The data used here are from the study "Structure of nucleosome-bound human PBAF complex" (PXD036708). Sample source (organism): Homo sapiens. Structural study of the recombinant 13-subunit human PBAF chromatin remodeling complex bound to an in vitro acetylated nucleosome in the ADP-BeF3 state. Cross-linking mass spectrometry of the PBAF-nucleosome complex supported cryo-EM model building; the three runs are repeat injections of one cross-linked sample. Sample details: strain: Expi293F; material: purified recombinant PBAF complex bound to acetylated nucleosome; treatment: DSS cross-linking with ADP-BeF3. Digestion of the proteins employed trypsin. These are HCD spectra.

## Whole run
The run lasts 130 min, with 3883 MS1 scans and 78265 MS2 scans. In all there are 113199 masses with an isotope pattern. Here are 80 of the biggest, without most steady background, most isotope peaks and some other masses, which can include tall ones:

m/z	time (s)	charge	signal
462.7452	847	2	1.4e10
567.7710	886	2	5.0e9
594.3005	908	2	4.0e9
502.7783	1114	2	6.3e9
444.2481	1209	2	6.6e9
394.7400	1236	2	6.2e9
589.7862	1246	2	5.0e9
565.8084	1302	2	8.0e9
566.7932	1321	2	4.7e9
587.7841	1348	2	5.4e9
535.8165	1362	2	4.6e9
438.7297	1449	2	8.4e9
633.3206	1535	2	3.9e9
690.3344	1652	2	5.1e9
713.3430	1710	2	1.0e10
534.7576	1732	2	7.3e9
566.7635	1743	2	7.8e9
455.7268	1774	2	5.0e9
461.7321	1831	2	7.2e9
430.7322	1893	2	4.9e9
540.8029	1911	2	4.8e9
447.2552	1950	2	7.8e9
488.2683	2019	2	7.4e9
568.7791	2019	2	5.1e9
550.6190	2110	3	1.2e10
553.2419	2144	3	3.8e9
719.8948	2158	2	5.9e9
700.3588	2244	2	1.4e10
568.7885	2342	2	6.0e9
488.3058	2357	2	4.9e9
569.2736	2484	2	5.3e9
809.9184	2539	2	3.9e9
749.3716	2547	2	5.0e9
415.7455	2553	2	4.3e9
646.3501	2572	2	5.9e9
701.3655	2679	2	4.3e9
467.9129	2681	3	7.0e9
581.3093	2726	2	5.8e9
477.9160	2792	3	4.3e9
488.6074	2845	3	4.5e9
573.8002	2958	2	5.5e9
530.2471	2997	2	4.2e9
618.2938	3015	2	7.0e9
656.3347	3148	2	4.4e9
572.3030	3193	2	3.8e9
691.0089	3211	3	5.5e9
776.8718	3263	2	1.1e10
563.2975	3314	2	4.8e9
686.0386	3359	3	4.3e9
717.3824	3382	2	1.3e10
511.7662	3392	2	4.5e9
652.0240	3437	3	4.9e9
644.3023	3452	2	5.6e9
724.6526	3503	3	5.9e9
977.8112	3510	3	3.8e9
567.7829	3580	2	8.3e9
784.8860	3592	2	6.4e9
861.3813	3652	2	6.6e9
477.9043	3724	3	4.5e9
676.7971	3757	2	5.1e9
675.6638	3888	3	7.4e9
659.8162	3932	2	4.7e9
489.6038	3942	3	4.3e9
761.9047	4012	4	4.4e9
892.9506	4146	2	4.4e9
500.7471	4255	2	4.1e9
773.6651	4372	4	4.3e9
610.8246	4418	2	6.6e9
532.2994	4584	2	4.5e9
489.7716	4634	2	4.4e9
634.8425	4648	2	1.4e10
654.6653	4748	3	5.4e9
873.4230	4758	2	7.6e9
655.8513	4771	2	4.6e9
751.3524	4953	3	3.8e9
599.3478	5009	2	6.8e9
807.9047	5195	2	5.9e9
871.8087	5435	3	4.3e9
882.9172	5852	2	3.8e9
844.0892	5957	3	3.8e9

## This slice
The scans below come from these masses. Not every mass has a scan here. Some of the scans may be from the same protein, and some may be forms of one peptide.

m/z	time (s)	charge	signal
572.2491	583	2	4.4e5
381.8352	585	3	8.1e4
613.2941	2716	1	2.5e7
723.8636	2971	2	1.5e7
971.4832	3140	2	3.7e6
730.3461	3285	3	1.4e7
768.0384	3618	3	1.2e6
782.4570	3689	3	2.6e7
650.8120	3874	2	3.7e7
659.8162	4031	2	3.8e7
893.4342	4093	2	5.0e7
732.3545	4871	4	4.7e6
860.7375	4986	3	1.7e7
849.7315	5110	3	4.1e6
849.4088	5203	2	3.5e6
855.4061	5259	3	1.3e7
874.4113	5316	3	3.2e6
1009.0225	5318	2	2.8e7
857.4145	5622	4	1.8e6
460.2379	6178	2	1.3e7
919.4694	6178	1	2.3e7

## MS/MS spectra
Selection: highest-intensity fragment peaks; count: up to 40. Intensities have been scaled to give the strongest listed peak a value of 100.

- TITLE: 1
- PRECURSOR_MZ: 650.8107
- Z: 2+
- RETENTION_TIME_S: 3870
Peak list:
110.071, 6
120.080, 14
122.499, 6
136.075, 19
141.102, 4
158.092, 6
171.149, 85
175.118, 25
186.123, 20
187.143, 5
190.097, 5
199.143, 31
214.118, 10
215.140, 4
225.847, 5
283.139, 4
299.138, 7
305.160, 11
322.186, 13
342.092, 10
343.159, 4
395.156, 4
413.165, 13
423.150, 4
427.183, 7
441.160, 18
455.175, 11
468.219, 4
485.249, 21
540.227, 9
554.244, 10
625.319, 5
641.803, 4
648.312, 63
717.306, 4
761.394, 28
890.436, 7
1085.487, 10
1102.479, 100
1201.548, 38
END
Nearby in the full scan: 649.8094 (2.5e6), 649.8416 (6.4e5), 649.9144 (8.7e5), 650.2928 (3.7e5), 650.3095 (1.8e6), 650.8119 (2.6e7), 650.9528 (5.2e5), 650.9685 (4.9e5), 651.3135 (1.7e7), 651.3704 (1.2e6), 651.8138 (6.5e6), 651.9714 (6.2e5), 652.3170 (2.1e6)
Ion assignments: Imm-F at 120.080, Imm-Y at 136.075, y1-NH3 at 158.092, a2 at 171.149, y1 at 175.118, b2 at 199.143, y2-NH3 at 305.160, y2 at 322.186, D(-h2o)DE internal at 342.092, VD(-h2o)DE internal at 441.160, D(-h2o)DEI internal at 455.175, y3-NH3 at 468.219, y3 at 485.249, b5 at 540.227, prec-H2O++ at 641.803, y4 at 648.312, y5 at 761.394, y6 at 890.436, y8 at 1102.479, y9 at 1201.548
Peptide matches:
1. VVD(-h2o)DEIYYFR - 0.50
2. VVDD(-h2o)EIYYFR - 0.35

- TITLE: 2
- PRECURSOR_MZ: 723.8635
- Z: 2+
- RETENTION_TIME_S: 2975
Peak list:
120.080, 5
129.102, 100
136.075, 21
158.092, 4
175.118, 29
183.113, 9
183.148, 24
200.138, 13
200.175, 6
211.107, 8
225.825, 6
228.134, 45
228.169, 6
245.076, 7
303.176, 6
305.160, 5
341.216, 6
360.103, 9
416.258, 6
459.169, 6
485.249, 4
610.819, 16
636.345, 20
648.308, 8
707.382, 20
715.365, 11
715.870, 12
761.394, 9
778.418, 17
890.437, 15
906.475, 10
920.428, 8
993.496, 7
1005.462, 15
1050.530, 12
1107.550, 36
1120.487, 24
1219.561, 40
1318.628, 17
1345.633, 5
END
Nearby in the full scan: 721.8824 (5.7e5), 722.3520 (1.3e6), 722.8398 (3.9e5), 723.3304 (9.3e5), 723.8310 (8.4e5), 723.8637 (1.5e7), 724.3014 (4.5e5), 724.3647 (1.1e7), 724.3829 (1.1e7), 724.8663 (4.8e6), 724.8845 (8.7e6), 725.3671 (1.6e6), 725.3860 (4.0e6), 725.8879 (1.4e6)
Ion assignments: Imm-F at 120.080, Imm-Y at 136.075, y1-NH3 at 158.092, y1 at 175.118, a2 at 200.175, b2 at 228.169, DE internal at 245.076, y2-NH3 at 305.160, DDE internal at 360.103, VDDE internal at 459.169, y3 at 485.249, y4 at 648.308, y5 at 761.394, y6 at 890.437, y7 at 1005.462, y8 at 1120.487, y9 at 1219.561, y10 at 1318.628
Peptide matches:
1. KVVDDEIYYFR - 0.99

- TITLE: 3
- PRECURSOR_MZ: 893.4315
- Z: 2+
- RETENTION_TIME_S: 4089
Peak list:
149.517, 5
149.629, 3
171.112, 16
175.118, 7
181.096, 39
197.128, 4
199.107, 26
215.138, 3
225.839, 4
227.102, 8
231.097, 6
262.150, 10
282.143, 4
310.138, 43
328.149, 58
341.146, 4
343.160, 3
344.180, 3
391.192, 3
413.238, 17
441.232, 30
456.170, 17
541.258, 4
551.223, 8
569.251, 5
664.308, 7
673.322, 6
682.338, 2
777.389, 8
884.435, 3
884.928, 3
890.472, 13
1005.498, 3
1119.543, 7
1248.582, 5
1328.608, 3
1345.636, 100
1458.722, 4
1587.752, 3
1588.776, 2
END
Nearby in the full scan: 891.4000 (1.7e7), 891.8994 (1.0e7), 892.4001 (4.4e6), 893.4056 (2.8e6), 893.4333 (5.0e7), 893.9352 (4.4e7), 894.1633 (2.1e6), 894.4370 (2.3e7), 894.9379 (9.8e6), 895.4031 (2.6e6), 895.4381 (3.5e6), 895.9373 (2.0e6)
Ion assignments: a2 at 171.112, y1 at 175.118, b2-H2O at 181.096, b2 at 199.107, PE internal at 227.102, TE internal at 231.097, y2 at 262.150, b3-H2O at 310.138, b3 at 328.149, PEN internal at 341.146, NDI internal at 343.160, TEI internal at 344.180, y3 at 391.192, a4 at 413.238, b4 at 441.232, PEND internal at 456.170, y4 at 551.223, PENDI internal at 569.251, y5 at 664.308, y11++ at 673.322, PENDIL internal at 682.338, y6 at 777.389, prec-H2O++ at 884.435, prec-NH3++ at 884.928, y7 at 890.472, y8 at 1005.498, y9 at 1119.543, y10 at 1248.582, y11-NH3 at 1328.608, y11 at 1345.636, y12 at 1458.722, y13 at 1587.752
Peptide matches:
1. PTEIPENDILLC(cam)ESR - 0.99

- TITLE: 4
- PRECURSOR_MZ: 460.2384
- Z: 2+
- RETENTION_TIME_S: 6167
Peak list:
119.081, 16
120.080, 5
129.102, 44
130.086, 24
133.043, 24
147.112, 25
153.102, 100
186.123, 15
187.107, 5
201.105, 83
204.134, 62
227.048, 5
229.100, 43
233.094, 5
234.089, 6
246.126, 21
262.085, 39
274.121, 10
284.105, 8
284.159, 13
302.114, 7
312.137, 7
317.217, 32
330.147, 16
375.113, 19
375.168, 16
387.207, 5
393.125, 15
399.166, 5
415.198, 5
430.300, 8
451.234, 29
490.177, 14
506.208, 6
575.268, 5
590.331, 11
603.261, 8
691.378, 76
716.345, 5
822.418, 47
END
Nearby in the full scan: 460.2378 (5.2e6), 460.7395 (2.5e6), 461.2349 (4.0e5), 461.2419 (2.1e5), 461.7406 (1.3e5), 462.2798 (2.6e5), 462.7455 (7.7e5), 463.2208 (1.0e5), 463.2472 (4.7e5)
Ion assignments: y1-H2O at 129.102, y1-NH3 at 130.086, Imm-C(cam) at 133.043, y1 at 147.112, y2-H2O at 186.123, y2-NH3 at 187.107, a2 at 201.105, y2 at 204.134, b2 at 229.100, MT internal at 233.094, TC(cam)-CO internal at 234.089, C(cam)I-CO internal at 246.126, TC(cam) internal at 262.085, C(cam)I internal at 274.121, b3-H2O at 312.137, y3 at 317.217, b3 at 330.147, MTC(cam)-H2O internal at 375.113, TC(cam)I internal at 375.168, C(cam)IL internal at 387.207, MTC(cam) internal at 393.125, y4 at 430.300, prec-H2O++ at 451.234, b4 at 490.177, MTC(cam)I internal at 506.208, a5 at 575.268, y5 at 590.331, b5 at 603.261, y6 at 691.378, b6 at 716.345, y7 at 822.418
Peptide matches:
1. PMTC(cam)ILGK - 0.99

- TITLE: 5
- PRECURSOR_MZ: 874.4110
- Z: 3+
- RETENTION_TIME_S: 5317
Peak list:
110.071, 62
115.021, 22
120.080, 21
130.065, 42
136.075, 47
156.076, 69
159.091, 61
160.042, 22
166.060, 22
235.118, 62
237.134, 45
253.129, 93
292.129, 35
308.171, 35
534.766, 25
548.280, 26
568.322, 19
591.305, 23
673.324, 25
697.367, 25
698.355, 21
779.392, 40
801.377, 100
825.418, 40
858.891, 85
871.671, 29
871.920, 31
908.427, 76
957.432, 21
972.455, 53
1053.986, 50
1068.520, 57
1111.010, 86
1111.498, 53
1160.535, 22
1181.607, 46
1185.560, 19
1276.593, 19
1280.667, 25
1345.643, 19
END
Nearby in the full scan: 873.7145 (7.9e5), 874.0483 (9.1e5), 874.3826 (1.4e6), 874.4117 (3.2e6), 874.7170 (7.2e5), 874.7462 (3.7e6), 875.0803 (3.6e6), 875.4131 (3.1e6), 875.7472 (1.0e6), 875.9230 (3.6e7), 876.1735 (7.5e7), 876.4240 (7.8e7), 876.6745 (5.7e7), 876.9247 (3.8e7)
Ion assignments: -
Peptide matches: unassigned

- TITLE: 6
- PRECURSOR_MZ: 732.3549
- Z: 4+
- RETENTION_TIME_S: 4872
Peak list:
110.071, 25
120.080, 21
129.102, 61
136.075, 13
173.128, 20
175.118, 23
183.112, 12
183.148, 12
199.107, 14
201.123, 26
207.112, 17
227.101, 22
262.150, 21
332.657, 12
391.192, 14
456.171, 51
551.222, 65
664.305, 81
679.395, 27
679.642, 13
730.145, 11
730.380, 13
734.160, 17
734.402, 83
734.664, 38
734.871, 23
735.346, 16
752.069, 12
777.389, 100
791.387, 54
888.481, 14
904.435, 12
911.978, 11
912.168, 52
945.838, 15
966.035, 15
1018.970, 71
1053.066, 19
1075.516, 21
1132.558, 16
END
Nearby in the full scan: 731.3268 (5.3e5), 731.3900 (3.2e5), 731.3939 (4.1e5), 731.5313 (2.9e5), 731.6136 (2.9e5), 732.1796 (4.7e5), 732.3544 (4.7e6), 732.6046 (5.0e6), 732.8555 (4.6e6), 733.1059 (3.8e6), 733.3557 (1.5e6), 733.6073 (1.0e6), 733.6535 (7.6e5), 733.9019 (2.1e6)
Compared with scan 3, this peptide measures about 1140.54 Da heavier. Shared peaks include that scan's y1, y2, y3, y4, y5 and y6.
Ion assignments: Imm-F at 120.080, LS-CO internal at 173.128, y1 at 175.118, LS-H2O internal at 183.112, PT internal at 199.107, LS internal at 201.123, a2 at 207.112, PE internal at 227.101, y2 at 262.150, y5++ at 332.657, y3 at 391.192, PEND internal at 456.171, y4 at 551.222, y5 at 664.305, b17+++ at 679.642, y6 at 777.389, b13++ at 791.387, b15++ at 904.435, b17++ at 1018.970, b18++ at 1075.516
Peptide matches:
1. SFKDFLSC(cam)RPTEIPENDILLC(cam)ESR - 0.90

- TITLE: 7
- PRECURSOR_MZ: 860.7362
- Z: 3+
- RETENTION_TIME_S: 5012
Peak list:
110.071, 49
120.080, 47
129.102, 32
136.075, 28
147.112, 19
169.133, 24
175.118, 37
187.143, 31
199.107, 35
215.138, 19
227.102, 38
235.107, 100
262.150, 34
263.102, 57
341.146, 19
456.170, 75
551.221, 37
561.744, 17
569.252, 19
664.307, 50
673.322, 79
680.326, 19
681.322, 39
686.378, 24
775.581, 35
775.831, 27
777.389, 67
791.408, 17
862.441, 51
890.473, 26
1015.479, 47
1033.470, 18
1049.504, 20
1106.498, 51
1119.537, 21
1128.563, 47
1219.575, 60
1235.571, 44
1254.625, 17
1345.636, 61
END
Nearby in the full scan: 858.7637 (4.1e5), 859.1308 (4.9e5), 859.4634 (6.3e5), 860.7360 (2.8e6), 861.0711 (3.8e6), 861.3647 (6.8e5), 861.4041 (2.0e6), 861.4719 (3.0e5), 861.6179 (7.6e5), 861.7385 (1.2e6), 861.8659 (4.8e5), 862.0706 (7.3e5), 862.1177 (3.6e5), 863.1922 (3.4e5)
Relative to scan 6, the neutral mass is about 346.20 Da lighter. The peaks in common include scan 6's y1, y2, y4, y5 and y6.
Ion assignments: Imm-F at 120.080, y1 at 175.118, PE-CO internal at 199.107, PE internal at 227.102, a2 at 235.107, y2 at 262.150, b2 at 263.102, PEN internal at 341.146, PEND internal at 456.170, y4 at 551.221, b9++ at 561.744, PENDI internal at 569.252, y5 at 664.307, y11++ at 673.322, y6 at 777.389, y7 at 890.473, y9 at 1119.537, b10 at 1235.571, y11 at 1345.636
Peptide matches:
1. DFLSC(cam)RP(ox)TEIPENDILLC(cam)ESR - 0.55
2. DFLSC(cam)RPTEIP(ox)ENDILLC(cam)ESR - 0.10
3. none of these - 0.35

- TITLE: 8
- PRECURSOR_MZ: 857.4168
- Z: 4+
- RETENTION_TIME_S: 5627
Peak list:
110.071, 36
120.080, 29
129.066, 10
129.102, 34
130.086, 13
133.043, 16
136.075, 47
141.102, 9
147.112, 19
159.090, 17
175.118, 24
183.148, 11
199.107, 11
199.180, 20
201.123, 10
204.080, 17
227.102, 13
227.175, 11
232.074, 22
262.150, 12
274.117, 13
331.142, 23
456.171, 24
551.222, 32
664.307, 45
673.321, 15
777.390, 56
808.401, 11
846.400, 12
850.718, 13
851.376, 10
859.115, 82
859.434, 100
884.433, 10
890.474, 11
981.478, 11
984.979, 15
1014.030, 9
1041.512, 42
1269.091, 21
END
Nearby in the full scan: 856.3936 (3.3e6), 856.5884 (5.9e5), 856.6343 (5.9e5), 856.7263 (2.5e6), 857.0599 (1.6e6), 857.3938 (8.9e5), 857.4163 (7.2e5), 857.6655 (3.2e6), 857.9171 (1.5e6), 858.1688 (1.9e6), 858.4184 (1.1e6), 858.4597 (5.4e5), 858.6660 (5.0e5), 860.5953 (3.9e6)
Ion assignments: Imm-F at 120.080, a1 at 133.043, y1 at 175.118, PT internal at 199.107, IL-CO internal at 199.180, LS internal at 201.123, a2 at 204.080, PE internal at 227.102, IL internal at 227.175, b2 at 232.074, y2 at 262.150, b3 at 331.142, PEND internal at 456.171, y4 at 551.222, y5 at 664.307, y11++ at 673.321, y6 at 777.390, b21+++ at 846.400, y15-H2O++ at 884.433, y7 at 890.474, b17++ at 1041.512, b21++ at 1269.091
Peptide matches:
1. C(cam)AVLSFK(cam)DFLSC(cam)RPTEIPENDILLC(cam)ESR - 0.20
2. C(cam)AVLSFKDFLSC(cam)RPTE(cam)IPENDILLC(cam)ESR - 0.05
3. none of these - 0.75

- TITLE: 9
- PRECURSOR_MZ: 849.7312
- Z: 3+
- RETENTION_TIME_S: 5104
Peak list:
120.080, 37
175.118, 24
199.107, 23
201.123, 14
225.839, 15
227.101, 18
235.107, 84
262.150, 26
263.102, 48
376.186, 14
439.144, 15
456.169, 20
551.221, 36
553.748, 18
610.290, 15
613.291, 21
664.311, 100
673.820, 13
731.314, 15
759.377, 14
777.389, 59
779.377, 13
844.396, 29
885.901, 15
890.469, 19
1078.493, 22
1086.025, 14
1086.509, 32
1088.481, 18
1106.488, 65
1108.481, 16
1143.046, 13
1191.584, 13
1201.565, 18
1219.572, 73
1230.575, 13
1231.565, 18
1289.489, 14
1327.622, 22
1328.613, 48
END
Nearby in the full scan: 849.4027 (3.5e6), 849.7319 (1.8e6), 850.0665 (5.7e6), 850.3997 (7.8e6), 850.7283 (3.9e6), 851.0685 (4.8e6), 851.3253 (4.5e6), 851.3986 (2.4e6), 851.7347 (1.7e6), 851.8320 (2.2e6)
Compared with scan 6, the neutral mass is about 379.22 Da lighter. Shared peaks include scan 6's y1, y2, y4, y5 and y6. Moved by the same mass, divided by the ion's charge: scan 6's b18++ to 885.901 (b15++ here).
Ion assignments: Imm-F at 120.080, y1 at 175.118, PT internal at 199.107, LS internal at 201.123, PE internal at 227.101, a2 at 235.107, y2 at 262.150, b2 at 263.102, b3 at 376.186, PEN(-nh3)D internal at 439.144, y4 at 551.221, b9++ at 553.748, b10++ at 610.290, y5 at 664.311, y6-H2O at 759.377, y6 at 777.389, b15++ at 885.901, y7 at 890.469, a9 at 1078.493, y18++ at 1086.509, b9-H2O at 1088.481, b9 at 1106.488, y19++ at 1143.046, a10 at 1191.584, b10-H2O at 1201.565, b10 at 1219.572, y10 at 1231.565, y11 at 1328.613
Peptide matches:
1. DFLSC(cam)RPTEIPEN(-nh3)DILLC(cam)ESR - 0.70
2. none of these - 0.30

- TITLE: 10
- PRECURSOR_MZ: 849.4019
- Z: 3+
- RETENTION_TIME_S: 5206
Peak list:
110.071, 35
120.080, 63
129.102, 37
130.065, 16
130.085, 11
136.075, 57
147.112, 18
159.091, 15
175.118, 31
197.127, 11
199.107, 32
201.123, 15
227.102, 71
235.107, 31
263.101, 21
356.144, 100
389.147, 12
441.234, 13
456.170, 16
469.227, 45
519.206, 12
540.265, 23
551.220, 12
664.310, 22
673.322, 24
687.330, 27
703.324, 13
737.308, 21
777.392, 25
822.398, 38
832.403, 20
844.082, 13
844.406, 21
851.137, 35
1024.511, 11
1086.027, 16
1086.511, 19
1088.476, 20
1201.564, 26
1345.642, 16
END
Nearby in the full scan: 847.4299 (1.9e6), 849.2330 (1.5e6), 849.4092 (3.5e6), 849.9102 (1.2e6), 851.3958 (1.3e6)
Ion assignments: Imm-F at 120.080, y1 at 175.118, a2 at 235.107, b2 at 263.101, PEND internal at 456.170, EIPE internal at 469.227, y4 at 551.220, y5 at 664.310, y11++ at 673.322, y6 at 777.392, y18++ at 1086.027, b9 at 1088.476, b10 at 1201.564, y11 at 1345.642
Peptide matches:
1. DFLSC(cam)RPT(-h2o)EIPENDILLC(cam)ESR - 0.15
2. DFLS(-h2o)C(cam)RPTEIPENDILLC(cam)ESR - 0.15
3. DFLSC(cam)RPTE(-h2o)IPENDILLC(cam)ESR - 0.10
4. none of these - 0.60

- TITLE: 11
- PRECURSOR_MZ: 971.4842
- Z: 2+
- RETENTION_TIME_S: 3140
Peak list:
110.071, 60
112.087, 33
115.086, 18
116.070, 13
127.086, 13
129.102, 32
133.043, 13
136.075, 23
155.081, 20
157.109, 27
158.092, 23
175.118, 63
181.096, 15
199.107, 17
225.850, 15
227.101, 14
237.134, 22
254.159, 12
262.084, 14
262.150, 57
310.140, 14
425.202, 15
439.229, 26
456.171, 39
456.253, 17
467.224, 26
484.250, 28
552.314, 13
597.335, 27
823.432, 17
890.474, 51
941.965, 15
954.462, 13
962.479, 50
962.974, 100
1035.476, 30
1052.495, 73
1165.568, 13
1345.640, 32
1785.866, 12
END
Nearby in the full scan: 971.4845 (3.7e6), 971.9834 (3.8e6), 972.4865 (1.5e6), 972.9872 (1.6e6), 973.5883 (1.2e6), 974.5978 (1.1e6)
Compared with scan 3, this peptide measures about 156.11 Da heavier. Recurring here: scan 3's y1, y2, y7 and y11. Shifted by that mass: scan 3's b3 to 484.250 (b4 here), b4 to 597.335 (b5 here).
Ion assignments: Imm-R-NH3 at 112.087, Imm-C(cam) at 133.043, y1-H2O at 157.109, y1-NH3 at 158.092, y1 at 175.118, PT-H2O internal at 181.096, PT internal at 199.107, PE internal at 227.101, b2-NH3 at 237.134, b2 at 254.159, y2 at 262.150, PEND internal at 456.171, a4 at 456.253, b4-NH3 at 467.224, b4 at 484.250, b5 at 597.335, b7 at 823.432, y7 at 890.474, prec-H2O++ at 962.479, prec-NH3++ at 962.974, b9-NH3 at 1035.476, b9 at 1052.495, b10 at 1165.568, y11 at 1345.640, y15 at 1785.866
Peptide matches:
1. RPTEIPENDILLC(cam)ESR - 0.99

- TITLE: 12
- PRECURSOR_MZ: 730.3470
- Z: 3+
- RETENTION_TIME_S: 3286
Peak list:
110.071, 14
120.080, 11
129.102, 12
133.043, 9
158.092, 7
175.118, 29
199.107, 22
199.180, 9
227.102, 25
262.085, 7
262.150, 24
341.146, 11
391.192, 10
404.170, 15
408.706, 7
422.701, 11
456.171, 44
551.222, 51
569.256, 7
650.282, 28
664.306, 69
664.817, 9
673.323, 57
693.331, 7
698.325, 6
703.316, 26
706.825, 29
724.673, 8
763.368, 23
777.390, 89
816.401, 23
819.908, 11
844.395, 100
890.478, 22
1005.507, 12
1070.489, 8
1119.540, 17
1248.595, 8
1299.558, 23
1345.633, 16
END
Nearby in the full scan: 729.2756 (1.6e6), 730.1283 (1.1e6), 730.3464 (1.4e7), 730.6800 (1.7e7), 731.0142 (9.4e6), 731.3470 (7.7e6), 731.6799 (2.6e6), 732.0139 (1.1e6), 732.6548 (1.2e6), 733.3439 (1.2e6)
Against scan 11, the neutral mass is about 247.07 Da heavier. Recurring here: scan 11's y1, y2, y7 and y11. Moved by the same mass: that scan's b5 to 844.395 (b7 here), b7 to 1070.489 (b9 here), b9 to 1299.558 (b11 here).
Ion assignments: Imm-C(cam) at 133.043, y1-NH3 at 158.092, y1 at 175.118, PT internal at 199.107, PE internal at 227.102, y2 at 262.150, PEN internal at 341.146, y3 at 391.192, b3 at 404.170, b7++ at 422.701, PEND internal at 456.171, y4 at 551.222, PENDI internal at 569.256, b11++ at 650.282, y5 at 664.306, y11++ at 673.323, b12++ at 706.825, prec-NH3+++ at 724.673, b13++ at 763.368, y6 at 777.390, a7 at 816.401, b14++ at 819.908, b7 at 844.395, y7 at 890.478, y8 at 1005.507, b9 at 1070.489, y9 at 1119.540, y10 at 1248.595, b11 at 1299.558, y11 at 1345.633
Peptide matches:
1. SC(cam)RPTEIPENDILLC(cam)ESR - 0.99

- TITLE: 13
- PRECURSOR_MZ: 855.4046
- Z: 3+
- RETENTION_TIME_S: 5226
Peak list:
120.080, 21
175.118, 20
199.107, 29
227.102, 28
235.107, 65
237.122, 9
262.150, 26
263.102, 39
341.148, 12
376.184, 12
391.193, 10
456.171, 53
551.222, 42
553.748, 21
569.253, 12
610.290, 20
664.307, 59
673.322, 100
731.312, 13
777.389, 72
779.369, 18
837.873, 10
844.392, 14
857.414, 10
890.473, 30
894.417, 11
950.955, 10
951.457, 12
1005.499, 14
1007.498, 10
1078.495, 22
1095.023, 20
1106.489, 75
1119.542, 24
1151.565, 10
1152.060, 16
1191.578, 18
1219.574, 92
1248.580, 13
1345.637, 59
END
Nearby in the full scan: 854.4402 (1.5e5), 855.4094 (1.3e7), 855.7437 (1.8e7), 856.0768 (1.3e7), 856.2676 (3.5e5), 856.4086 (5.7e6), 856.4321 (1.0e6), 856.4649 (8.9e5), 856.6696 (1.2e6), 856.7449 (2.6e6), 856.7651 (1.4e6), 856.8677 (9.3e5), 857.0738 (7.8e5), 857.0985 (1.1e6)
Against scan 6, this peptide measures about 362.20 Da lighter. The peaks in common include that scan's y1, y2, y3, y4, y5 and y6. Moved by the same mass, divided by the ion's charge: that scan's b13++ to 610.290 (b10++ here), b17++ to 837.873 (b14++ here), b18++ to 894.417 (b15++ here).
Ion assignments: Imm-F at 120.080, y1 at 175.118, PT internal at 199.107, PE internal at 227.102, a2 at 235.107, y2 at 262.150, b2 at 263.102, b3 at 376.184, y3 at 391.193, PEND internal at 456.171, y4 at 551.222, b9++ at 553.748, PENDI internal at 569.253, b10++ at 610.290, y5 at 664.307, y11++ at 673.322, y6 at 777.389, b14++ at 837.873, y7 at 890.473, b15++ at 894.417, b16++ at 950.955, b16++ isotope at 951.457, y8 at 1005.499, b17++ at 1007.498, a9 at 1078.495, y18++ at 1095.023, b9 at 1106.489, y9 at 1119.542, y19++ at 1151.565, y19++ isotope at 1152.060, a10 at 1191.578, b10 at 1219.574, y10 at 1248.580, y11 at 1345.637
Peptide matches:
1. DFLSC(cam)RPTEIPENDILLC(cam)ESR - 0.99

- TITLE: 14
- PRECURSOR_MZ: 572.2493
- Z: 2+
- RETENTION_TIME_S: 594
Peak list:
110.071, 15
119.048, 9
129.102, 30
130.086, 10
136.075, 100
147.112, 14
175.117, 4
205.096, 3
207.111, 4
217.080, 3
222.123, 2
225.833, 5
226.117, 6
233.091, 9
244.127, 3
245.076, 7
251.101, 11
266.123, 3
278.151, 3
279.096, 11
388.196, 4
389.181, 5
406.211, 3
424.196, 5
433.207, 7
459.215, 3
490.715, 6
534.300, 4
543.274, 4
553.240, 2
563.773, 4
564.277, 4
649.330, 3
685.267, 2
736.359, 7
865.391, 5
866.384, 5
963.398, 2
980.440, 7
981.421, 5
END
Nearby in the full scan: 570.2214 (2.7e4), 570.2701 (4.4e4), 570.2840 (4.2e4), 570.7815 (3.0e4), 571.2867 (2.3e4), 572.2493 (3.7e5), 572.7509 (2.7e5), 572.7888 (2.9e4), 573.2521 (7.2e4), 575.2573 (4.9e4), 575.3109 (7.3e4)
Ion assignments: y1-H2O at 129.102, y1-NH3 at 130.086, Imm-Y at 136.075, y1 at 147.112, ES internal at 217.080, DK internal at 244.127, N(deam)E internal at 245.076, a2 at 251.101, y2 at 278.151, b2 at 279.096, y3-H2O at 388.196, y3-NH3 at 389.181, y3 at 406.211, y7-H2O++ at 424.196, y7++ at 433.207, SDKQ internal at 459.215, y8++ at 490.715, y4 at 534.300, y5 at 649.330, y6 at 736.359, y7 at 865.391, y8-NH3 at 963.398, y8 at 980.440
Peptide matches:
1. YN(deam)ESDKQMK - 0.99

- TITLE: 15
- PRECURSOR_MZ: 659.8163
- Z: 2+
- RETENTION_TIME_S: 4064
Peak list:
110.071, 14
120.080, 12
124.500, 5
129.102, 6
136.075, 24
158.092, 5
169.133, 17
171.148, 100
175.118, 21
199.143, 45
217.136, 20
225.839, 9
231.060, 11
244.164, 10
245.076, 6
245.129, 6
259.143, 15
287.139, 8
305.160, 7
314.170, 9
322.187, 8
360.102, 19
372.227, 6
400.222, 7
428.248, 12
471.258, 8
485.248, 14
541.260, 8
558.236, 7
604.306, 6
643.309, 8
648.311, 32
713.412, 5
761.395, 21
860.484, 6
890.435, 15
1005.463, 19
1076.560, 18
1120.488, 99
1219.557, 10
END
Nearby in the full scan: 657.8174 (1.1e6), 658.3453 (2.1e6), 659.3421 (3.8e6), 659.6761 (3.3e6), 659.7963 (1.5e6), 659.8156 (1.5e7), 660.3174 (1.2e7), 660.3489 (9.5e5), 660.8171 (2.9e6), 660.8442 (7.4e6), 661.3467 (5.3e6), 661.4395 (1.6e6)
Compared with scan 2, this peptide measures about 128.09 Da lighter. The peaks in common include that scan's y1, y3, y4, y5, y6, y7, y8 and y9.
Ion assignments: Imm-F at 120.080, Imm-Y at 136.075, y1-NH3 at 158.092, a2 at 171.148, y1 at 175.118, b2 at 199.143, DD internal at 231.060, DE internal at 245.076, y2-NH3 at 305.160, b3 at 314.170, y2 at 322.187, DDE internal at 360.102, y3 at 485.248, b5 at 558.236, y4 at 648.311, y5 at 761.395, y6 at 890.435, y7 at 1005.463, y8 at 1120.488, y9 at 1219.557
Peptide matches:
1. VVDDEIYYFR - 0.99

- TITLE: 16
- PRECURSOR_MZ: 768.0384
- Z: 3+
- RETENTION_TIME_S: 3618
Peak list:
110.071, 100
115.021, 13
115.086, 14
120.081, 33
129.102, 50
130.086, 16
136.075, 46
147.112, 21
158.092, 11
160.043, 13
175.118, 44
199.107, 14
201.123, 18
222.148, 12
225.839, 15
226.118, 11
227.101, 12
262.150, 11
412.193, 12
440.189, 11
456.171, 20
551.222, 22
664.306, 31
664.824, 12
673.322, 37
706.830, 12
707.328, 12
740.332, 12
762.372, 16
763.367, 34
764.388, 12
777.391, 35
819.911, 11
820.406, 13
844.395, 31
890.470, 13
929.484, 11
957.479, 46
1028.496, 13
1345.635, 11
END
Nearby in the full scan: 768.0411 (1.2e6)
Relative to scan 12, this peptide measures about 113.07 Da heavier. Recurring here: that scan's y1, y2, y4, y5, y6, y7, y11 and y11++. Moved by the same mass, divided by the ion's charge: that scan's b7 to 957.479 (b8 here), b11++ to 706.830 (b12++ here), b12++ to 763.367 (b13++ here), b13++ to 819.911 (b14++ here).
Ion assignments: y1-NH3 at 158.092, y1 at 175.118, PT internal at 199.107, b2 at 201.123, PE internal at 227.101, y2 at 262.150, PEND internal at 456.171, y4 at 551.222, y5 at 664.306, y11++ at 673.322, b12++ at 706.830, b12++ isotope at 707.328, prec-NH3+++ at 762.372, b13++ at 763.367, y6 at 777.391, b14++ at 819.911, b14++ isotope at 820.406, b7 at 844.395, y7 at 890.470, a8 at 929.484, b8 at 957.479, y11 at 1345.635
Peptide matches:
1. LSC(cam)RPTEIPENDILLC(cam)ESR - 0.99

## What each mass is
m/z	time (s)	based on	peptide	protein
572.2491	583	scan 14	YN(deam)ESDKQMK	PBRM1
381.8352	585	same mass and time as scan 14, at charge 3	YN(deam)ESDKQMK	PBRM1
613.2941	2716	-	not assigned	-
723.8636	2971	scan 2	KVVDDEIYYFR	PBRM1
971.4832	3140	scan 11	RPTEIPENDILLC(cam)ESR	PBRM1
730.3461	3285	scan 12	SC(cam)RPTEIPENDILLC(cam)ESR	PBRM1
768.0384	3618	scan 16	LSC(cam)RPTEIPENDILLC(cam)ESR	PBRM1
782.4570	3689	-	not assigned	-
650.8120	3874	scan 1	VVD(-h2o)DEIYYFR (site uncertain)	PBRM1
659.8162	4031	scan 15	VVDDEIYYFR	PBRM1
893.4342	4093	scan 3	PTEIPENDILLC(cam)ESR	PBRM1
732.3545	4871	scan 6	SFKDFLSC(cam)RPTEIPENDILLC(cam)ESR	PBRM1
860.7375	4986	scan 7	DFLSC(cam)RP(ox)TEIPENDILLC(cam)ESR (uncertain)	PBRM1, if the peptide is right
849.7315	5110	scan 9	DFLSC(cam)RPTEIPEN(-nh3)DILLC(cam)ESR (uncertain)	PBRM1, if the peptide is right
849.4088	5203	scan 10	DFLSC(cam)RPT(-h2o)EIPENDILLC(cam)ESR (only a guess)	PBRM1, if the peptide is right
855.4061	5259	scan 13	DFLSC(cam)RPTEIPENDILLC(cam)ESR	PBRM1
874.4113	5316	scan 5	not assigned	-
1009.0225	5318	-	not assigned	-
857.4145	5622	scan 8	C(cam)AVLSFK(cam)DFLSC(cam)RPTEIPENDILLC(cam)ESR (only a guess)	PBRM1, if the peptide is right
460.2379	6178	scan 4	PMTC(cam)ILGK	PBRM1
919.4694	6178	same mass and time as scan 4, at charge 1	PMTC(cam)ILGK	PBRM1

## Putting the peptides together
- Scans 1, 2, 3, 4, 6, 11, 12, 13, 14, 15 and 16: 10 peptides of Protein polybromo-1 (PBRM1, Q86U86). These scans cover residues 1225-1232, 1237-1269 and 1282-1292 of its 1689 residues. Scans 7, 8, 9 and 10 may belong here too.